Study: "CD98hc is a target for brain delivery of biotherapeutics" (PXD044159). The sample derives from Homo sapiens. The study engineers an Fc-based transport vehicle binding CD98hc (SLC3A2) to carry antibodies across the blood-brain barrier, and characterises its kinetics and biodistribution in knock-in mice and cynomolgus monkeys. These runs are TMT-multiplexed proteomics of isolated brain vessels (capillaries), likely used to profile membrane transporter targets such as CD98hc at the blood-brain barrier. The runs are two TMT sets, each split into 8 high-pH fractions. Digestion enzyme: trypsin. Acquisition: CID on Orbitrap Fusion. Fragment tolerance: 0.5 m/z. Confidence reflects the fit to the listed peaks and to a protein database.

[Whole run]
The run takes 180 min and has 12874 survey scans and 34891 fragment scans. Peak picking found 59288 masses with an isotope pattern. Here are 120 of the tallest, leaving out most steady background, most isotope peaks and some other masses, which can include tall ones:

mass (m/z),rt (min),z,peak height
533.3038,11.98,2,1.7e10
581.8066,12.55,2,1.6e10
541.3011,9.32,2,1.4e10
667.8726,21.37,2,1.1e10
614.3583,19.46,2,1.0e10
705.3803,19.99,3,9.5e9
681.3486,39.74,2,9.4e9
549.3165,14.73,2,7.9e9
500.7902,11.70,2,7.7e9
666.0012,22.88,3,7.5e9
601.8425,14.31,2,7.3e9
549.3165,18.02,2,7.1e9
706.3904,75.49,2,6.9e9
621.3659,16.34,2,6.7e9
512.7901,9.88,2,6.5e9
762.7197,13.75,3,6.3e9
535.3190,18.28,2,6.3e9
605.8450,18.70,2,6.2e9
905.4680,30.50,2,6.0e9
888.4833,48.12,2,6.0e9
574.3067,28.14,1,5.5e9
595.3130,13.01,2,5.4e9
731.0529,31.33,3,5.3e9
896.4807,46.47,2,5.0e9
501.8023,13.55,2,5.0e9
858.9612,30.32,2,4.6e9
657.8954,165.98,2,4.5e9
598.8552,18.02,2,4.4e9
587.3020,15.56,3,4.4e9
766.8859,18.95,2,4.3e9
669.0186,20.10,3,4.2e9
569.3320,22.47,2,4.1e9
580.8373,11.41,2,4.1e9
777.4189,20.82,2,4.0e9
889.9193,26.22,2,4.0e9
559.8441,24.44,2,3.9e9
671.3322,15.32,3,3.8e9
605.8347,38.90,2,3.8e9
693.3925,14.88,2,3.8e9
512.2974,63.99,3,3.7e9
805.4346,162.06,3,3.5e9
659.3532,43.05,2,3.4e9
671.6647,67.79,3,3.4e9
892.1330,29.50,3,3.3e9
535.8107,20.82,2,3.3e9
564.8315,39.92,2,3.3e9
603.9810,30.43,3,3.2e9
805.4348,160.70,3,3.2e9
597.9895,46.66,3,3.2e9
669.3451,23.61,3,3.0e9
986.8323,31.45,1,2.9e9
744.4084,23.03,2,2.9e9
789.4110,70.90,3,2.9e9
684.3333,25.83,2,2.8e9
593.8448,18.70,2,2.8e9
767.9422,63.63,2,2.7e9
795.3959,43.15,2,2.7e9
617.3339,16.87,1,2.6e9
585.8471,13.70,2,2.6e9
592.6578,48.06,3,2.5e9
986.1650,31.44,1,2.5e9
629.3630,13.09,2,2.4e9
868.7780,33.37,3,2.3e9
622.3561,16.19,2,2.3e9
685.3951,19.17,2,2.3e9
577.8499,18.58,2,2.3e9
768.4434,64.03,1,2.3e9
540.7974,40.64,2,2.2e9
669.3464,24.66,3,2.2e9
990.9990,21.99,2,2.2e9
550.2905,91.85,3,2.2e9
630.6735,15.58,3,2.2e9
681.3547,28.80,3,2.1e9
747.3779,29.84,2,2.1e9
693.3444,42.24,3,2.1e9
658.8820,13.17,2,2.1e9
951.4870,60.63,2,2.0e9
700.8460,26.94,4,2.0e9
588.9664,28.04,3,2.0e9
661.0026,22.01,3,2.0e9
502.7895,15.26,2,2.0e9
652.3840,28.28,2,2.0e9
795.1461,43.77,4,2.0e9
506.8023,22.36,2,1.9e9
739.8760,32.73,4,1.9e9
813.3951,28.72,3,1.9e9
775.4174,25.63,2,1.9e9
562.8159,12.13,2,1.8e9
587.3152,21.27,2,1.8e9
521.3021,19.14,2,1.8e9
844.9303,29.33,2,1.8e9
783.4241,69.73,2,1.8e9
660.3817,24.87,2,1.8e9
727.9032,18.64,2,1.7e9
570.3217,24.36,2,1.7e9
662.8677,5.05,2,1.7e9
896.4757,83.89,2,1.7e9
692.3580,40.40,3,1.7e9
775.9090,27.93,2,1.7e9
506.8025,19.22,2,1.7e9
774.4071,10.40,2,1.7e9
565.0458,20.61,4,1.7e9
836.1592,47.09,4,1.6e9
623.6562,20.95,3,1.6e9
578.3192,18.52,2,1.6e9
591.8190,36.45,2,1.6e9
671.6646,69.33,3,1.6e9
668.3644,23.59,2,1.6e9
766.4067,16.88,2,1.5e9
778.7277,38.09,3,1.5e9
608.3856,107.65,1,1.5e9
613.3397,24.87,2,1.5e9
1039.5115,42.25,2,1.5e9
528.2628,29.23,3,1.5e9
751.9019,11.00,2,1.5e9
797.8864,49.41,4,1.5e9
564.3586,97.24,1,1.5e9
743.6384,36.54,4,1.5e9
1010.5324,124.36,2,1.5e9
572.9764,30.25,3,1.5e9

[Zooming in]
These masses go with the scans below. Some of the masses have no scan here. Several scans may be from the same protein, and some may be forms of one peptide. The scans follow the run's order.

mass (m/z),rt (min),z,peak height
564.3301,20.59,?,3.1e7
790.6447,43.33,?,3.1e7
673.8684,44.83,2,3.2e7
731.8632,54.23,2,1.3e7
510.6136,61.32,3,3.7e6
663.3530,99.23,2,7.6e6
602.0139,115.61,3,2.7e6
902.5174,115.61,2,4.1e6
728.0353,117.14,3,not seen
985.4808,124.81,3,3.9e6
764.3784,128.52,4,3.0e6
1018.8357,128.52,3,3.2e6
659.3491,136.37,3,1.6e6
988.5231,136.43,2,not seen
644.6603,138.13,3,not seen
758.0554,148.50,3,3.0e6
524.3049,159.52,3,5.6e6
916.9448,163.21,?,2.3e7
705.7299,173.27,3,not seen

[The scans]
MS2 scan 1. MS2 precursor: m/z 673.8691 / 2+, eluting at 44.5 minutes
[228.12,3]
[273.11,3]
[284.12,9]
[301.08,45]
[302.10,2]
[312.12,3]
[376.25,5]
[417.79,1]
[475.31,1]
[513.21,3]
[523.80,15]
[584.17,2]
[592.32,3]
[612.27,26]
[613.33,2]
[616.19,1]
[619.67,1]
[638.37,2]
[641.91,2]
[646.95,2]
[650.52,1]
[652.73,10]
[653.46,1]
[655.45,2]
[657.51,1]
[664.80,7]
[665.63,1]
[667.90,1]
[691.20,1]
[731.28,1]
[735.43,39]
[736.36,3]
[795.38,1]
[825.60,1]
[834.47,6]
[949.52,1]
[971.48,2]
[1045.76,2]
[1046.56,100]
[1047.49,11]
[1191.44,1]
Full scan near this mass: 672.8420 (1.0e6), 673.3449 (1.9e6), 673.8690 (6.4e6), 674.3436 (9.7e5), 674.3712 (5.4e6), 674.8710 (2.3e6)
Best candidate: YHPDVPYVK[TMT6plex]
Confidence: near certain
Source protein: Band 3 anion transport protein (SLC4A1, P02730)
Labelled peaks:
ion	m/z
a(2)	273.11
b(2)-NH3	284.12
b(2)	301.08
y(1)	376.25
y(2)	475.31
b(4)	513.21
y(7)++	523.80
a(5)	584.17
y(8)++	592.32
b(5)	612.27
b(5) M+1	613.33
y(3)	638.37
parent-H2O++	664.80
y(4)	735.43
y(4) M+1	736.36
y(5)	834.47
b(8)	971.48
y(7)	1046.56
y(7) M+1	1047.49

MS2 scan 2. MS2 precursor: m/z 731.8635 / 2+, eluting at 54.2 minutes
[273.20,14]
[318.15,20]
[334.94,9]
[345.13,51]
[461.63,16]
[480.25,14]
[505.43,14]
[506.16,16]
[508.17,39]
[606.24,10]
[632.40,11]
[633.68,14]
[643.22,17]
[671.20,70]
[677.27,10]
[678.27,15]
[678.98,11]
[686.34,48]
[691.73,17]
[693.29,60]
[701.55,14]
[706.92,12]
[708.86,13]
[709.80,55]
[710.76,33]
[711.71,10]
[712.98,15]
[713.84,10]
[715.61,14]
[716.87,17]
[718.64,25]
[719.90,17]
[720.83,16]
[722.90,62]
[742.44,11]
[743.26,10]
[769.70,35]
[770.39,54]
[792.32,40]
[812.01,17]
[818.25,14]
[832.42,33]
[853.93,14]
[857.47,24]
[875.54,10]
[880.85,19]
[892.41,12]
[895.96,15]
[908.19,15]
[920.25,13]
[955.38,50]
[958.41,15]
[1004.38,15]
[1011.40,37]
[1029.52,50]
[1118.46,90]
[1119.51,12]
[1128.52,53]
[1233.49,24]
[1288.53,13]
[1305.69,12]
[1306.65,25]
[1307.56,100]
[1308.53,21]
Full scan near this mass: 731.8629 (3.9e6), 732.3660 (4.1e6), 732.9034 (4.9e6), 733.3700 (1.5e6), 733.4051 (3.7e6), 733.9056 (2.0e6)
Best candidate: [TMT6plex]-DYYVSTAVC[Carbamidomethyl]R
Confidence: near certain
Source protein: Secreted phosphoprotein 24 (SPP2, Q13103)
Labelled peaks:
ion	m/z
y(2)	334.94
b(1)	345.13
a(2)	480.25
b(2)	508.17
y(5)	606.24
a(3)	643.22
b(3)	671.20
y(6)	693.29
parent-H2O++	722.90
b(4)	770.39
y(7)	792.32
b(5)	857.47
y(8)	955.38
b(6)	958.41
b(7)-H2O	1011.40
b(7)	1029.52
y(9)	1118.46
y(9) M+1	1119.51
b(8)	1128.52
b(9)	1288.53

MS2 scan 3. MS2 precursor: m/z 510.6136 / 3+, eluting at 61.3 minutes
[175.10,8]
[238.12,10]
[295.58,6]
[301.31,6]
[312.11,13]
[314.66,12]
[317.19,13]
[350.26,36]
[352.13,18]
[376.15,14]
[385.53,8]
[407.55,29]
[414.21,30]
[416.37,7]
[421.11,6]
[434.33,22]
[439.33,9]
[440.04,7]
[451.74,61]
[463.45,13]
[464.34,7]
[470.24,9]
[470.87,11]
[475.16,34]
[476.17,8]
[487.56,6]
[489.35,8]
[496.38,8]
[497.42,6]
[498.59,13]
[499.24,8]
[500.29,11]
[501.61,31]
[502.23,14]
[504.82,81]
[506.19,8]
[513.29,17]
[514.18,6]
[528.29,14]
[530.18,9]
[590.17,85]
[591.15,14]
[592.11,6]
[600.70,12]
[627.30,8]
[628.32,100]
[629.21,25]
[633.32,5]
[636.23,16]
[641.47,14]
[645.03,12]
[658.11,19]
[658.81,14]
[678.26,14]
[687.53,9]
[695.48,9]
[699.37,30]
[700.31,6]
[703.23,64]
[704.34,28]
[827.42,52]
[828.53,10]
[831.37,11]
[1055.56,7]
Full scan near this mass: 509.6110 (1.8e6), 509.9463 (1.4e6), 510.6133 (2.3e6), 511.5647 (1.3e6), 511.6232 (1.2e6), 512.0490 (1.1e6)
Best candidate: [TMT6plex]-ALVDAQLDYHR
Confidence: near certain
Source protein: Endophilin-A2 (SH3GL1, Q99961)
Labelled peaks:
ion	m/z
y(1)	175.10
y(3)++	238.12
y(2)	312.11
b(5)++	350.26
y(5)++	352.13
b(2) or b(6)++	414.21
y(6)++	416.37
y(7)++	451.74
b(7)++	470.87
y(3)	475.16
y(3) M+1	476.17
y(8)-H2O++	500.29
parent-H2O+++	504.82
b(3)	513.29
b(3) M+1	514.18
b(8)++	528.29
y(4)	590.17
y(4) M+1	591.15
b(4)	628.32
b(4) M+1	629.21
b(10)++	678.26
b(5)	699.37
b(5) M+1	700.31
y(5)	703.23
y(5) M+1	704.34
b(6)	827.42
b(6) M+1	828.53
y(6)	831.37
b(8)	1055.56

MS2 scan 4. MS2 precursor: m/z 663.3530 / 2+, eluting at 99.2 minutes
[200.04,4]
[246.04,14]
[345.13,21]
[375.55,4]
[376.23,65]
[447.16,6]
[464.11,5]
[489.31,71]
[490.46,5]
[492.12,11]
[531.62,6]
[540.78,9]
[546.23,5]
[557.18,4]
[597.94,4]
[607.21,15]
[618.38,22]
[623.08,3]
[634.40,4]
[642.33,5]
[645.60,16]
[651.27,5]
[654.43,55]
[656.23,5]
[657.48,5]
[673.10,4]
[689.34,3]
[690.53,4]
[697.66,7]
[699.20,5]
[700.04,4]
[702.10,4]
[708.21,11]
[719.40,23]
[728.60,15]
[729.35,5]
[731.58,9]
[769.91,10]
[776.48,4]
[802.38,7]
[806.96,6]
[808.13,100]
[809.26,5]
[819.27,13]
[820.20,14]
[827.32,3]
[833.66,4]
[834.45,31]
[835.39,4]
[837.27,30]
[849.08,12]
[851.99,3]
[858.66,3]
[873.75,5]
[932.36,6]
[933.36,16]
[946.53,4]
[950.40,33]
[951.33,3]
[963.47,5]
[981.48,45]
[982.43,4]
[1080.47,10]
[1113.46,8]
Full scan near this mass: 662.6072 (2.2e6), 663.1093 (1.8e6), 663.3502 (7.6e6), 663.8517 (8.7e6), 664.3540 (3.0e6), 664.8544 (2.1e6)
Best candidate: MNVFDTELK[TMT6plex]
Confidence: near certain
Source protein: Sarcoplasmic/endoplasmic reticulum calcium ATPase 2 (ATP2A2, P16615)
Labelled peaks:
ion	m/z
b(2)	246.04
b(3)	345.13
y(1)	376.23
y(2)	489.31
y(2) M+1	490.46
b(4)	492.12
y(7)++	540.78
y(8)++	597.94
b(5)	607.21
y(3)	618.38
parent-H2O++	654.43
b(6)	708.21
y(4)	719.40
b(7)-H2O	819.27
b(7)-NH3	820.20
y(5)	834.45
y(5) M+1	835.39
b(7)	837.27
b(8)-H2O	932.36
b(8)-NH3	933.36
b(8)	950.40
b(8) M+1	951.33
y(6)-H2O	963.47
y(6)	981.48
y(6) M+1	982.43
y(7)	1080.47

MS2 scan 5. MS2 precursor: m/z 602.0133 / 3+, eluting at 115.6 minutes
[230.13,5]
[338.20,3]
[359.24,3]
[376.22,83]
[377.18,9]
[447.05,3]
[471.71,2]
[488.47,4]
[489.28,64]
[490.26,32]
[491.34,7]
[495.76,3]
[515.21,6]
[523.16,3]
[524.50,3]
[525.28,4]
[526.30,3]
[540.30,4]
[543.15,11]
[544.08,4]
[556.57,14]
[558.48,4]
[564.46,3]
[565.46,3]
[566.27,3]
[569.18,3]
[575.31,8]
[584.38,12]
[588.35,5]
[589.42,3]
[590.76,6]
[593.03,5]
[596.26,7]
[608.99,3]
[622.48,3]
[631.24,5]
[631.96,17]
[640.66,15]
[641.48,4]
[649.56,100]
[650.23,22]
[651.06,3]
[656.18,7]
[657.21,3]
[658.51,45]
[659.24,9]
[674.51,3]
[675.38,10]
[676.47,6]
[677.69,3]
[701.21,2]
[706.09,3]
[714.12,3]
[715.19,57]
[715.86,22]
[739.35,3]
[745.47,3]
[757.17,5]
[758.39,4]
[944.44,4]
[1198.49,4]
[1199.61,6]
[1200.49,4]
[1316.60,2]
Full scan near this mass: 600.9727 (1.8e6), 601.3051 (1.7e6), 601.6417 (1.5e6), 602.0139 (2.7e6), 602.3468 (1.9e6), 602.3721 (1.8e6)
Best candidate: VDQSILTGESVSVIK[TMT6plex]
Confidence: near certain
Source protein: Sarcoplasmic/endoplasmic reticulum calcium ATPase 2 (ATP2A2, P16615) (or a close relative)
Labelled peaks:
ion	m/z
y(4)++	338.20
y(1)-NH3	359.24
y(1)	376.22
y(1) M+1	377.18
y(2)	489.28
y(7)++	495.76
b(5)	543.15
b(5) M+1	544.08
b(11)-H2O++ or b(11)-NH3++	556.57
y(9)++	575.31
y(3)	588.35
y(3) M+1	589.42
y(10)++	631.24
b(13)-H2O++	649.56
b(6)	656.18
b(6) M+1	657.21
b(13)++	658.51
y(4)	675.38
y(4) M+1	676.47
b(14)++	715.19
b(7)-H2O	739.35
b(12)-H2O	1198.49

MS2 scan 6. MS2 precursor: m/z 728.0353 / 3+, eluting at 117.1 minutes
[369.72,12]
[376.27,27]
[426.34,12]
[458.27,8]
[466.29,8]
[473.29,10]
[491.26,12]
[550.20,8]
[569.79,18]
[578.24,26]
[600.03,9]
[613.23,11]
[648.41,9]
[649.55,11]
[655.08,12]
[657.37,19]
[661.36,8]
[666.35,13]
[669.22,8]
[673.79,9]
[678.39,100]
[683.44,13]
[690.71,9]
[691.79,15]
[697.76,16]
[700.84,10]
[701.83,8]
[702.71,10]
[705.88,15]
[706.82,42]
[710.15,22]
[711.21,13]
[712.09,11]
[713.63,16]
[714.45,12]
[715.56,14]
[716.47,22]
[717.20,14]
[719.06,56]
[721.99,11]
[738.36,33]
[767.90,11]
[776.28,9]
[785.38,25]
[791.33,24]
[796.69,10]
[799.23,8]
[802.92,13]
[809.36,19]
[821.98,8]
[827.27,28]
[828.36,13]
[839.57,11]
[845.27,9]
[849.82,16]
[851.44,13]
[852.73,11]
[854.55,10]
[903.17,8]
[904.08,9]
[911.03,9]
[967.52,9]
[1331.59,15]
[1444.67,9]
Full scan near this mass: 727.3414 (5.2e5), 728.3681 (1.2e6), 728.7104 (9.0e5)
Best candidate: SLPSVETLGC[Carbamidomethyl]TSVIC[Carbamidomethyl]SDK[TMT6plex]
Confidence: near certain
Source protein: Sarcoplasmic/endoplasmic reticulum calcium ATPase 2 (ATP2A2, P16615) (or a close relative)
Labelled peaks:
ion	m/z
y(4)++	369.72
y(1)	376.27
y(5)++	426.34
b(5)-H2O	466.29
y(2)-H2O	473.29
y(2)	491.26
y(8)++	569.79
y(3)	578.24
b(6)	613.23
b(13)-H2O++	657.37
b(13)++	666.35
y(10)-H2O++	669.22
y(10)++	678.39
parent-H2O+++	721.99
y(4)	738.36
y(12)++	785.38
b(15)++	802.92
b(8)-H2O	809.36
y(13)++	849.82
y(5)	851.44
b(17)++	904.08
b(13)	1331.59
b(14)	1444.67

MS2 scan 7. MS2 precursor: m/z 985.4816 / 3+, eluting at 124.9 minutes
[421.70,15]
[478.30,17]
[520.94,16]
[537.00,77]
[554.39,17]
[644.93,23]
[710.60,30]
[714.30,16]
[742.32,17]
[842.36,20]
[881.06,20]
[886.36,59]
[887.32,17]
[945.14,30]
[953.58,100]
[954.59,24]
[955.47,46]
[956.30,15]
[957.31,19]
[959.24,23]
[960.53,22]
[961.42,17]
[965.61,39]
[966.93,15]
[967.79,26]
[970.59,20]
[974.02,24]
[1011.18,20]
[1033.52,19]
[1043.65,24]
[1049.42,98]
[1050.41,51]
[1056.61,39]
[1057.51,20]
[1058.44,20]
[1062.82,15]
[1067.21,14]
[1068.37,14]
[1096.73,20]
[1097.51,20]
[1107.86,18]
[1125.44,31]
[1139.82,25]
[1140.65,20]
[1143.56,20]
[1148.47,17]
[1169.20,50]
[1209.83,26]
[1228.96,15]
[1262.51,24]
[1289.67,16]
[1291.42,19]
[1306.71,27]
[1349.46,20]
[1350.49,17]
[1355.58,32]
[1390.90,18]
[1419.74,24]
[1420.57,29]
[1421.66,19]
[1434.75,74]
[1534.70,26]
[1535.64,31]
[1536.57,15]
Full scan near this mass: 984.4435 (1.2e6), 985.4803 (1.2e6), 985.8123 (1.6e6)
Best candidate: [TMT6plex]-EQINQLTSYIDASNVYGSTEHEAR
Confidence: near certain
Source protein: Peroxidasin homolog (PXDN, Q92626)
Labelled peaks:
ion	m/z
y(13)++ or b(10)++	710.60
b(4)	714.30
y(6)	742.32
b(5)	842.36
y(8)	886.36
y(8) M+1	887.32
b(15)++	953.58
b(6)	955.47
b(6) M+1	956.30
y(9)	1049.42
y(9) M+1	1050.41
b(7)	1056.61
b(7) M+1	1057.51
b(8)	1143.56
y(10)	1148.47
y(21)-H2O++	1169.20
y(11)	1262.51
y(23)-H2O++ or b(9)-NH3	1289.67
b(9)	1306.71
y(12)	1349.46
y(12) M+1	1350.49
b(22)++	1355.58
b(23)++	1390.90
b(10)	1419.74
y(13)	1420.57
y(13) M+1	1421.66
b(11)	1534.70
y(14)	1535.64
y(14) M+1	1536.57

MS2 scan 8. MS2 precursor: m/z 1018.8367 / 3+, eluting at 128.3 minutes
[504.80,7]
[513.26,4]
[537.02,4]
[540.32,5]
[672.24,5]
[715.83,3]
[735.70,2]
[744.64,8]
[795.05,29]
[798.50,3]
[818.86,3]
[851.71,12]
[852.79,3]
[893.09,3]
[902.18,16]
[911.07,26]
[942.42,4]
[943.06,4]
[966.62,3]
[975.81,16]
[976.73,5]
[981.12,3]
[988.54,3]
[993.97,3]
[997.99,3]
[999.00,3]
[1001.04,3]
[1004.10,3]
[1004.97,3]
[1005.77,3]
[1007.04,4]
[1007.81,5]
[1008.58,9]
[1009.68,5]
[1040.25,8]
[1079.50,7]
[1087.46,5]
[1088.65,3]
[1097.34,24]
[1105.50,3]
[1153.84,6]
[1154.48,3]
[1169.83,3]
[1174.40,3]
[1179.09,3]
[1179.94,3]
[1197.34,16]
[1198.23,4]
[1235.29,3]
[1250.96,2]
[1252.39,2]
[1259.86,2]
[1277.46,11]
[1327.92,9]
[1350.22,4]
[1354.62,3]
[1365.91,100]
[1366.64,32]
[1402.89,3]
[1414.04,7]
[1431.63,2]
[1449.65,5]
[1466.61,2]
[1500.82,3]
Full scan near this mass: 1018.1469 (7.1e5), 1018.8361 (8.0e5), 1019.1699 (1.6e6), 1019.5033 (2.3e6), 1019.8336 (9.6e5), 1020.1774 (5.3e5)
Best candidate: VEGDTC[Carbamidomethyl]SLNEFTITGSTYAPIGEVHK[TMT6plex]
Confidence: near certain
Source protein: Sarcoplasmic/endoplasmic reticulum calcium ATPase 2 (ATP2A2, P16615)
Labelled peaks:
ion	m/z
y(2)	513.26
y(12)++	744.64
y(13)++	795.05
y(14)++ or y(21)+++	851.71
y(15)++	902.18
y(16)++	975.81
b(18)++	988.54
y(7)	1008.58
y(7) M+1	1009.68
y(8)	1079.50
b(10)-H2O	1087.46
b(10)-H2O M+1	1088.65
y(18)++	1097.34
b(10)	1105.50
y(20)++	1197.34
b(11)	1252.39
y(21)++	1277.46
y(22)++	1327.92
b(13)	1466.61

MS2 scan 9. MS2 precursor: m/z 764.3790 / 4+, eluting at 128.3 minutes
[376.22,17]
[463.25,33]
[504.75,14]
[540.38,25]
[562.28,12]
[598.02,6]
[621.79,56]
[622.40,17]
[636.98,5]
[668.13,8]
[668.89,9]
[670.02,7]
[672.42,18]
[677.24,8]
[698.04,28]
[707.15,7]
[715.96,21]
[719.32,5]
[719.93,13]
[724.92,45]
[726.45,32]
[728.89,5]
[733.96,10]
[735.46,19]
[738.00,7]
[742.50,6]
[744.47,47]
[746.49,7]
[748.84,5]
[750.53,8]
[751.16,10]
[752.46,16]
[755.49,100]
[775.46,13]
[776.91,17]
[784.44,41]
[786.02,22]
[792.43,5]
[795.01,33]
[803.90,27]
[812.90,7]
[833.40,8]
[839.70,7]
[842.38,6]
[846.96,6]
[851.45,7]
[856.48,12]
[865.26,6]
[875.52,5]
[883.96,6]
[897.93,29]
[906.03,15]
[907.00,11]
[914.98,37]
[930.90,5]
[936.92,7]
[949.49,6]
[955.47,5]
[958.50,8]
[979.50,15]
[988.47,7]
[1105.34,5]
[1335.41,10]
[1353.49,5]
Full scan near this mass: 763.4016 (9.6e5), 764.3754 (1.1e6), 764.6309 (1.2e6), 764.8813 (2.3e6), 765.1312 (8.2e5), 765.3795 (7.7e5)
The same neutral mass as scan 8, at another charge and at about the same time. Shared peaks include that scan's b(10), b(18)++, y(12)++ and y(13)++.
Best candidate: VEGDTC[Carbamidomethyl]SLNEFTITGSTYAPIGEVHK[TMT6plex]
Confidence: very likely
Source protein: Sarcoplasmic/endoplasmic reticulum calcium ATPase 2 (ATP2A2, P16615)
Labelled peaks:
ion	m/z
y(1)	376.22
y(7)++	504.75
y(8)++	540.38
y(9)++	621.79
y(10)++	672.42
y(11)++	715.96
b(13)-H2O++	724.92
b(13)++	733.96
y(12)++	744.47
b(14)-H2O++	775.46
b(14)++	784.44
y(13)-H2O++	786.02
y(13)++	795.01
b(15)-H2O++	803.90
b(15)++	812.90
y(14)++	851.45
b(16)++	856.48
b(17)-H2O++	897.93
b(9)-H2O	958.50
b(18)-H2O++	979.50
b(18)++	988.47
b(10)	1105.34
b(12)-H2O	1335.41
b(12)	1353.49

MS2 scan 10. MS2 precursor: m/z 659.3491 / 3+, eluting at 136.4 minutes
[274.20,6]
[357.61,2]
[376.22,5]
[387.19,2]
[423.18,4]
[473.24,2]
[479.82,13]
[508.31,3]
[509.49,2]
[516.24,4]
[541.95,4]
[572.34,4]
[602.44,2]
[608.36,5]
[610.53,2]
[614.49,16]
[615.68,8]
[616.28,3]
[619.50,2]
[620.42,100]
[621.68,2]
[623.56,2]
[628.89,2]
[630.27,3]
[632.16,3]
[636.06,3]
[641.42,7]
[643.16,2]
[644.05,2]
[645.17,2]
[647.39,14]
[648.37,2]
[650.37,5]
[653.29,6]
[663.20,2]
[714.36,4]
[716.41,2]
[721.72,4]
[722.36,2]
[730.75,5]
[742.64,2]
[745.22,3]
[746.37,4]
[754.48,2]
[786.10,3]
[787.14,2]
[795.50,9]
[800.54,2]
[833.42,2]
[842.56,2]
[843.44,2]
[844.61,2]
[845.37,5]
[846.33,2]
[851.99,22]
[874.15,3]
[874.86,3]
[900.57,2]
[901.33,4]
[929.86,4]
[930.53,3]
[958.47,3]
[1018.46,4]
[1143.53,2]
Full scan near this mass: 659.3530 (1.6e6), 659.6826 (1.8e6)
Best candidate: [TMT6plex]-GEVQAMLGQSTEELRV
Confidence: very likely
Source protein: Apolipoprotein E (APOE, P02649)
Labelled peaks:
ion	m/z
y(2)	274.20
b(7)++	479.82
b(8)++	508.31
y(4)	516.24
b(9)++	572.34
b(15)+++	620.42
b(5)	714.36
y(6)	746.37
b(13)++	795.50
y(7)	833.42
b(14)++	851.99
b(15)++	929.86
b(7)	958.47
y(9)	1018.46
b(9)	1143.53

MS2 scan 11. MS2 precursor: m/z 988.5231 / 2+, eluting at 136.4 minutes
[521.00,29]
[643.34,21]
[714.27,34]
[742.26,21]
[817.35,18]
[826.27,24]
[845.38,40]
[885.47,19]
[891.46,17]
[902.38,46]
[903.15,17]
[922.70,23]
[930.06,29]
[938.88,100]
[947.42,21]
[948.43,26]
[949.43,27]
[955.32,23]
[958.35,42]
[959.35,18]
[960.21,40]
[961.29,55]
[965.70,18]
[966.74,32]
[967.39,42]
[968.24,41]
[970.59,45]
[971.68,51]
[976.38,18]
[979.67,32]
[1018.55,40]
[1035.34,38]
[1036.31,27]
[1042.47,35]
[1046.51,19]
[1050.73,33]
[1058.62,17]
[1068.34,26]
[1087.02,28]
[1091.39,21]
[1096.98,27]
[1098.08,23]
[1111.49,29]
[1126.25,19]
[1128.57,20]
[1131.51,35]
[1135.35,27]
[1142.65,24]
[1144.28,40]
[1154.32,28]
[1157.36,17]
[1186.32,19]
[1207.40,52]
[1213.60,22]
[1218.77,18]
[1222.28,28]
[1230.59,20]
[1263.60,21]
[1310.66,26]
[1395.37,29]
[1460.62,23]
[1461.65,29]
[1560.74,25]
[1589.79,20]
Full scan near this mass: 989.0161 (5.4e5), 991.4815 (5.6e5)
Same neutral mass as scan 10, in a different charge state and at about the same time. Shared peaks include scan 10's b(5), b(7), b(15)++ and y(9).
Best candidate: [TMT6plex]-GEVQAMLGQSTEELRV
Confidence: near certain
Source protein: Apolipoprotein E (APOE, P02649)
Labelled peaks:
ion	m/z
b(4)	643.34
b(5)	714.27
a(6)	817.35
b(6)	845.38
b(15)++	930.06
b(7)	958.35
b(7) M+1	959.35
y(8)	961.29
parent-H2O++	979.67
y(9)	1018.55
y(10)	1131.51
b(10)-NH3	1213.60
b(10)	1230.59
b(12)	1460.62
y(13)	1461.65
y(14)	1560.74
b(13)	1589.79

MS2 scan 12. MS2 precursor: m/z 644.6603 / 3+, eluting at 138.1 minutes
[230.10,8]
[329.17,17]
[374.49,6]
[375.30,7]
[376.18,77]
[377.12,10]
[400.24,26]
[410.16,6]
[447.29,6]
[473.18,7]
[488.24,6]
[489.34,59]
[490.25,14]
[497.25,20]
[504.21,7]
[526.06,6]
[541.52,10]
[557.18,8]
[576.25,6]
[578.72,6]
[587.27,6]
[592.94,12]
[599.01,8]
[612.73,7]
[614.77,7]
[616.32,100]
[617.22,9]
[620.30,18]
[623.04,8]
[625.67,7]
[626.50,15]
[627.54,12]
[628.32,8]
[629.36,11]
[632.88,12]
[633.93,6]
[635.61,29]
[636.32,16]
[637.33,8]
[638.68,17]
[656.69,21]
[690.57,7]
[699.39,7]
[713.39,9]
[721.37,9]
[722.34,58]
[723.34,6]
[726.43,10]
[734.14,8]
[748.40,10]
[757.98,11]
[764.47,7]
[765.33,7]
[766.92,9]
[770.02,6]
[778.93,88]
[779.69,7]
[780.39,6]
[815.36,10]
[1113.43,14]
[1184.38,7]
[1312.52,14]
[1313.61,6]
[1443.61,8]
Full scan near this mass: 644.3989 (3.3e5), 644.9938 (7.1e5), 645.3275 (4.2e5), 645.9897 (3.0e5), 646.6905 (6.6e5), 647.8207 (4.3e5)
Best candidate: TDYTGPESYVAQMIK[TMT6plex]
Confidence: near certain
Source protein: Inositol 1,4,5-trisphosphate-gated calcium channel ITPR3 (ITPR3, Q14573)
Labelled peaks:
ion	m/z
y(1)	376.18
y(1) M+1	377.12
y(5)++	410.16
y(2)	489.34
y(2) M+1	490.25
y(7)++	541.52
b(10)++	557.18
b(11)++	592.94
y(3)	620.30
parent-H2O+++	638.68
b(12)++	656.69
b(13)-H2O++	713.39
b(13)++	722.34
y(11)++	726.43
y(4)	748.40
b(14)-H2O++	770.02
b(14)++	778.93
b(10)	1113.43
b(11)	1184.38
b(12)	1312.52
b(12) M+1	1313.61
b(13)	1443.61

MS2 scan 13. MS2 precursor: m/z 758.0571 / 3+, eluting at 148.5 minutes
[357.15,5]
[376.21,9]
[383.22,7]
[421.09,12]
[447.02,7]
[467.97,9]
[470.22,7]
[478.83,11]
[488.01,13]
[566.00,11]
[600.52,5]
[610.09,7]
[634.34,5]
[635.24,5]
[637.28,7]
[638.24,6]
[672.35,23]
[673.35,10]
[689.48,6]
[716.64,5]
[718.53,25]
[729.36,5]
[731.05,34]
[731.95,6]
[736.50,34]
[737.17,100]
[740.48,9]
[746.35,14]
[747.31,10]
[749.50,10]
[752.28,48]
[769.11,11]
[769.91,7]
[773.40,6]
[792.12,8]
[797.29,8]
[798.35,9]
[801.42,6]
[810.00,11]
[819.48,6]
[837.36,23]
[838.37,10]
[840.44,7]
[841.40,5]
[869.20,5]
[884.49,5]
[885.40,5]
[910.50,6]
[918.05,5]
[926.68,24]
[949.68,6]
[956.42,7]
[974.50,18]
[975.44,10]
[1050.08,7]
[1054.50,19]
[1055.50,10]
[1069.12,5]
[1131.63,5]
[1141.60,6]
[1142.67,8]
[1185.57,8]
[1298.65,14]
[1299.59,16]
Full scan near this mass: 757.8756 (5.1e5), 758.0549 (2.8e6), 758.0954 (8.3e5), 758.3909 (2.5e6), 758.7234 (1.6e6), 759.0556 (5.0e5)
Best candidate: [TMT6plex]-ALEEPAVDMLHTVTDM[Oxidation]VR
Confidence: near certain
Source protein: Interferon-induced GTP-binding protein Mx1 (MX1, P20591)
Labelled peaks:
ion	m/z
y(3)	421.09
y(5)	637.28
b(4)	672.35
b(4) M+1	673.35
b(11)++	718.53
y(6)	736.50
b(12)++	769.11
y(7)	837.36
y(7) M+1	838.37
b(6)	840.44
b(15)++	926.68
y(8)-H2O	956.42
y(8)	974.50
y(8) M+1	975.44
b(8)	1054.50
b(8) M+1	1055.50
b(9)	1185.57
b(10)	1298.65

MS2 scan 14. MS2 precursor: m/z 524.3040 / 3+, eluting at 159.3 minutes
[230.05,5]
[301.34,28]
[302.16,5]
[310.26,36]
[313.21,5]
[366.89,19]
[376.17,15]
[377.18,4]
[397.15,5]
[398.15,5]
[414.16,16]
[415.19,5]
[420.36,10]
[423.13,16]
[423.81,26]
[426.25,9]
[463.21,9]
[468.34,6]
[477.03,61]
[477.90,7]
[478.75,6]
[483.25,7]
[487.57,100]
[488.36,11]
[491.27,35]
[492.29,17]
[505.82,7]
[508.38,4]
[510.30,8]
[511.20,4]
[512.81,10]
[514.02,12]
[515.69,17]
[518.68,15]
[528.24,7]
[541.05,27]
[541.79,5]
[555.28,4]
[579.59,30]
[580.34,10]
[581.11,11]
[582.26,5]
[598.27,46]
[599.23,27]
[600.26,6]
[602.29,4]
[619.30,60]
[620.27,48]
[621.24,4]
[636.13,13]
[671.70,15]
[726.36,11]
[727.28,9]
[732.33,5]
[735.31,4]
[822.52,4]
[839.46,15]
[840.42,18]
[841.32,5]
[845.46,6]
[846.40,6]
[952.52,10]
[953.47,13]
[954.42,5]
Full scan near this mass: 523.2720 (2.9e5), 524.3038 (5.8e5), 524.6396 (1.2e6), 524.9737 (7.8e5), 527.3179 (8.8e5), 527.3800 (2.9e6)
Best candidate: DNALLAQLIQDK[TMT6plex]
Confidence: near certain
Source protein: Syntaxin-binding protein 1 (STXBP1, P61764)
Labelled peaks:
ion	m/z
b(2)	230.05
y(3)++	310.26
y(4)++	366.89
y(1)	376.17
y(1) M+1	377.18
b(4)-NH3	397.15
b(4)	414.16
b(4) M+1	415.19
b(8)++	420.36
b(9)++	477.03
y(6)++	487.57
y(2)	491.27
b(5)-NH3	510.30
y(7)-H2O++	514.02
b(10)++	541.05
y(8)++	579.59
b(6) or b(11)++	598.27
y(3)-NH3	602.29
y(3)	619.30
y(9)++	636.13
y(10)++	671.70
b(7)	726.36
y(4)	732.33
b(8)	839.46
y(5)	845.46
b(9)	952.52

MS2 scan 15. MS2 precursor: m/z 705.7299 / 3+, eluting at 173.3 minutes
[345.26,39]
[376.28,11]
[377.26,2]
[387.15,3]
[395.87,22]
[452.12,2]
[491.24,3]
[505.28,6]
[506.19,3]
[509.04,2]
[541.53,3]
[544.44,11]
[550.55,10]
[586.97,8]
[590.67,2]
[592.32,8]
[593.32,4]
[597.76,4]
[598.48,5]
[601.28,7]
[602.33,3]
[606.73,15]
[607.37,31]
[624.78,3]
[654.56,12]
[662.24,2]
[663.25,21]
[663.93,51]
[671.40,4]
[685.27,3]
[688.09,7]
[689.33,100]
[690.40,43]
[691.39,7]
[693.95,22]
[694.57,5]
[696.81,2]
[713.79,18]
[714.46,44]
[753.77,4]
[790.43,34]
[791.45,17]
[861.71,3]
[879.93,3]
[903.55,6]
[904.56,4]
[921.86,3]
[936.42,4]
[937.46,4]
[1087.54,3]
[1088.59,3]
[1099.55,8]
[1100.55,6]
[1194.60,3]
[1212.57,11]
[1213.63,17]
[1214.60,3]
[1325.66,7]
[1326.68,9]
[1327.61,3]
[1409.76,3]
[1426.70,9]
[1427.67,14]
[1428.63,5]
Best candidate: EPLPSLEAVYLITPSEK[TMT6plex]
Confidence: near certain
Source protein: Syntaxin-binding protein 1 (STXBP1, P61764)
Labelled peaks:
ion	m/z
y(4)++	345.26
y(1)	376.28
y(1) M+1	377.26
y(5)++	395.87
y(2)	505.28
b(10)++	550.55
y(3)	592.32
y(3) M+1	593.32
b(11)-H2O++	597.76
b(11)++	606.73
b(12)-H2O++	654.56
b(12)++	663.25
y(4)-H2O	671.40
y(4)	689.33
y(4) M+1	690.40
b(13)++	713.79
y(5)	790.43
y(5) M+1	791.45
y(6)	903.55
y(6) M+1	904.56
b(9)	936.42
b(10)	1099.55
b(10) M+1	1100.55
b(11)-H2O	1194.60
b(11)	1212.57
b(12)	1325.66
b(13)	1426.70

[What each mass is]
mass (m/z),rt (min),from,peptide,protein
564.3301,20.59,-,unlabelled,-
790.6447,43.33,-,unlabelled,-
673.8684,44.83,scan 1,YHPDVPYVK[TMT6plex],SLC4A1
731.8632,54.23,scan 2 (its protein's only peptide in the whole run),[TMT6plex]-DYYVSTAVC[Carbamidomethyl]R,SPP2 (rests on one peptide)
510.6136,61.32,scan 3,[TMT6plex]-ALVDAQLDYHR,SH3GL1
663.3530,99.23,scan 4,MNVFDTELK[TMT6plex],ATP2A2
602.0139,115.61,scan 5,VDQSILTGESVSVIK[TMT6plex],ATP2A2 (or a close relative)
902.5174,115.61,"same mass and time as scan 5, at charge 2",VDQSILTGESVSVIK[TMT6plex],ATP2A2 (or a close relative)
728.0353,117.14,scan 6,SLPSVETLGC[Carbamidomethyl]TSVIC[Carbamidomethyl]SDK[TMT6plex],ATP2A2 (or a close relative)
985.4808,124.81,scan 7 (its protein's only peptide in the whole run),[TMT6plex]-EQINQLTSYIDASNVYGSTEHEAR,PXDN (rests on one peptide)
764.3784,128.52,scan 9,VEGDTC[Carbamidomethyl]SLNEFTITGSTYAPIGEVHK[TMT6plex],ATP2A2
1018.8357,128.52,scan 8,VEGDTC[Carbamidomethyl]SLNEFTITGSTYAPIGEVHK[TMT6plex],ATP2A2
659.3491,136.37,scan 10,[TMT6plex]-GEVQAMLGQSTEELRV,APOE
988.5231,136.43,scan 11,[TMT6plex]-GEVQAMLGQSTEELRV,APOE
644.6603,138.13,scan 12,TDYTGPESYVAQMIK[TMT6plex],ITPR3
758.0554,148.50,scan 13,[TMT6plex]-ALEEPAVDMLHTVTDM[Oxidation]VR,MX1
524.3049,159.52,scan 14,DNALLAQLIQDK[TMT6plex],STXBP1
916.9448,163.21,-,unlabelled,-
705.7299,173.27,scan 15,EPLPSLEAVYLITPSEK[TMT6plex],STXBP1

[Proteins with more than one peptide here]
- Scans 4, 5, 6, 8 and 9: 4 peptides of Sarcoplasmic/endoplasmic reticulum calcium ATPase 2 (ATP2A2, P16615). These scans cover residues 175-189, 335-352, 372-397 and 452-460 of its 1042 residues. 2 of the peptides could also come from a close relative.
- Scans 14 and 15: 2 peptides of Syntaxin-binding protein 1 (STXBP1, P61764). These scans cover residues 66-82 and 197-208 of its 594 residues.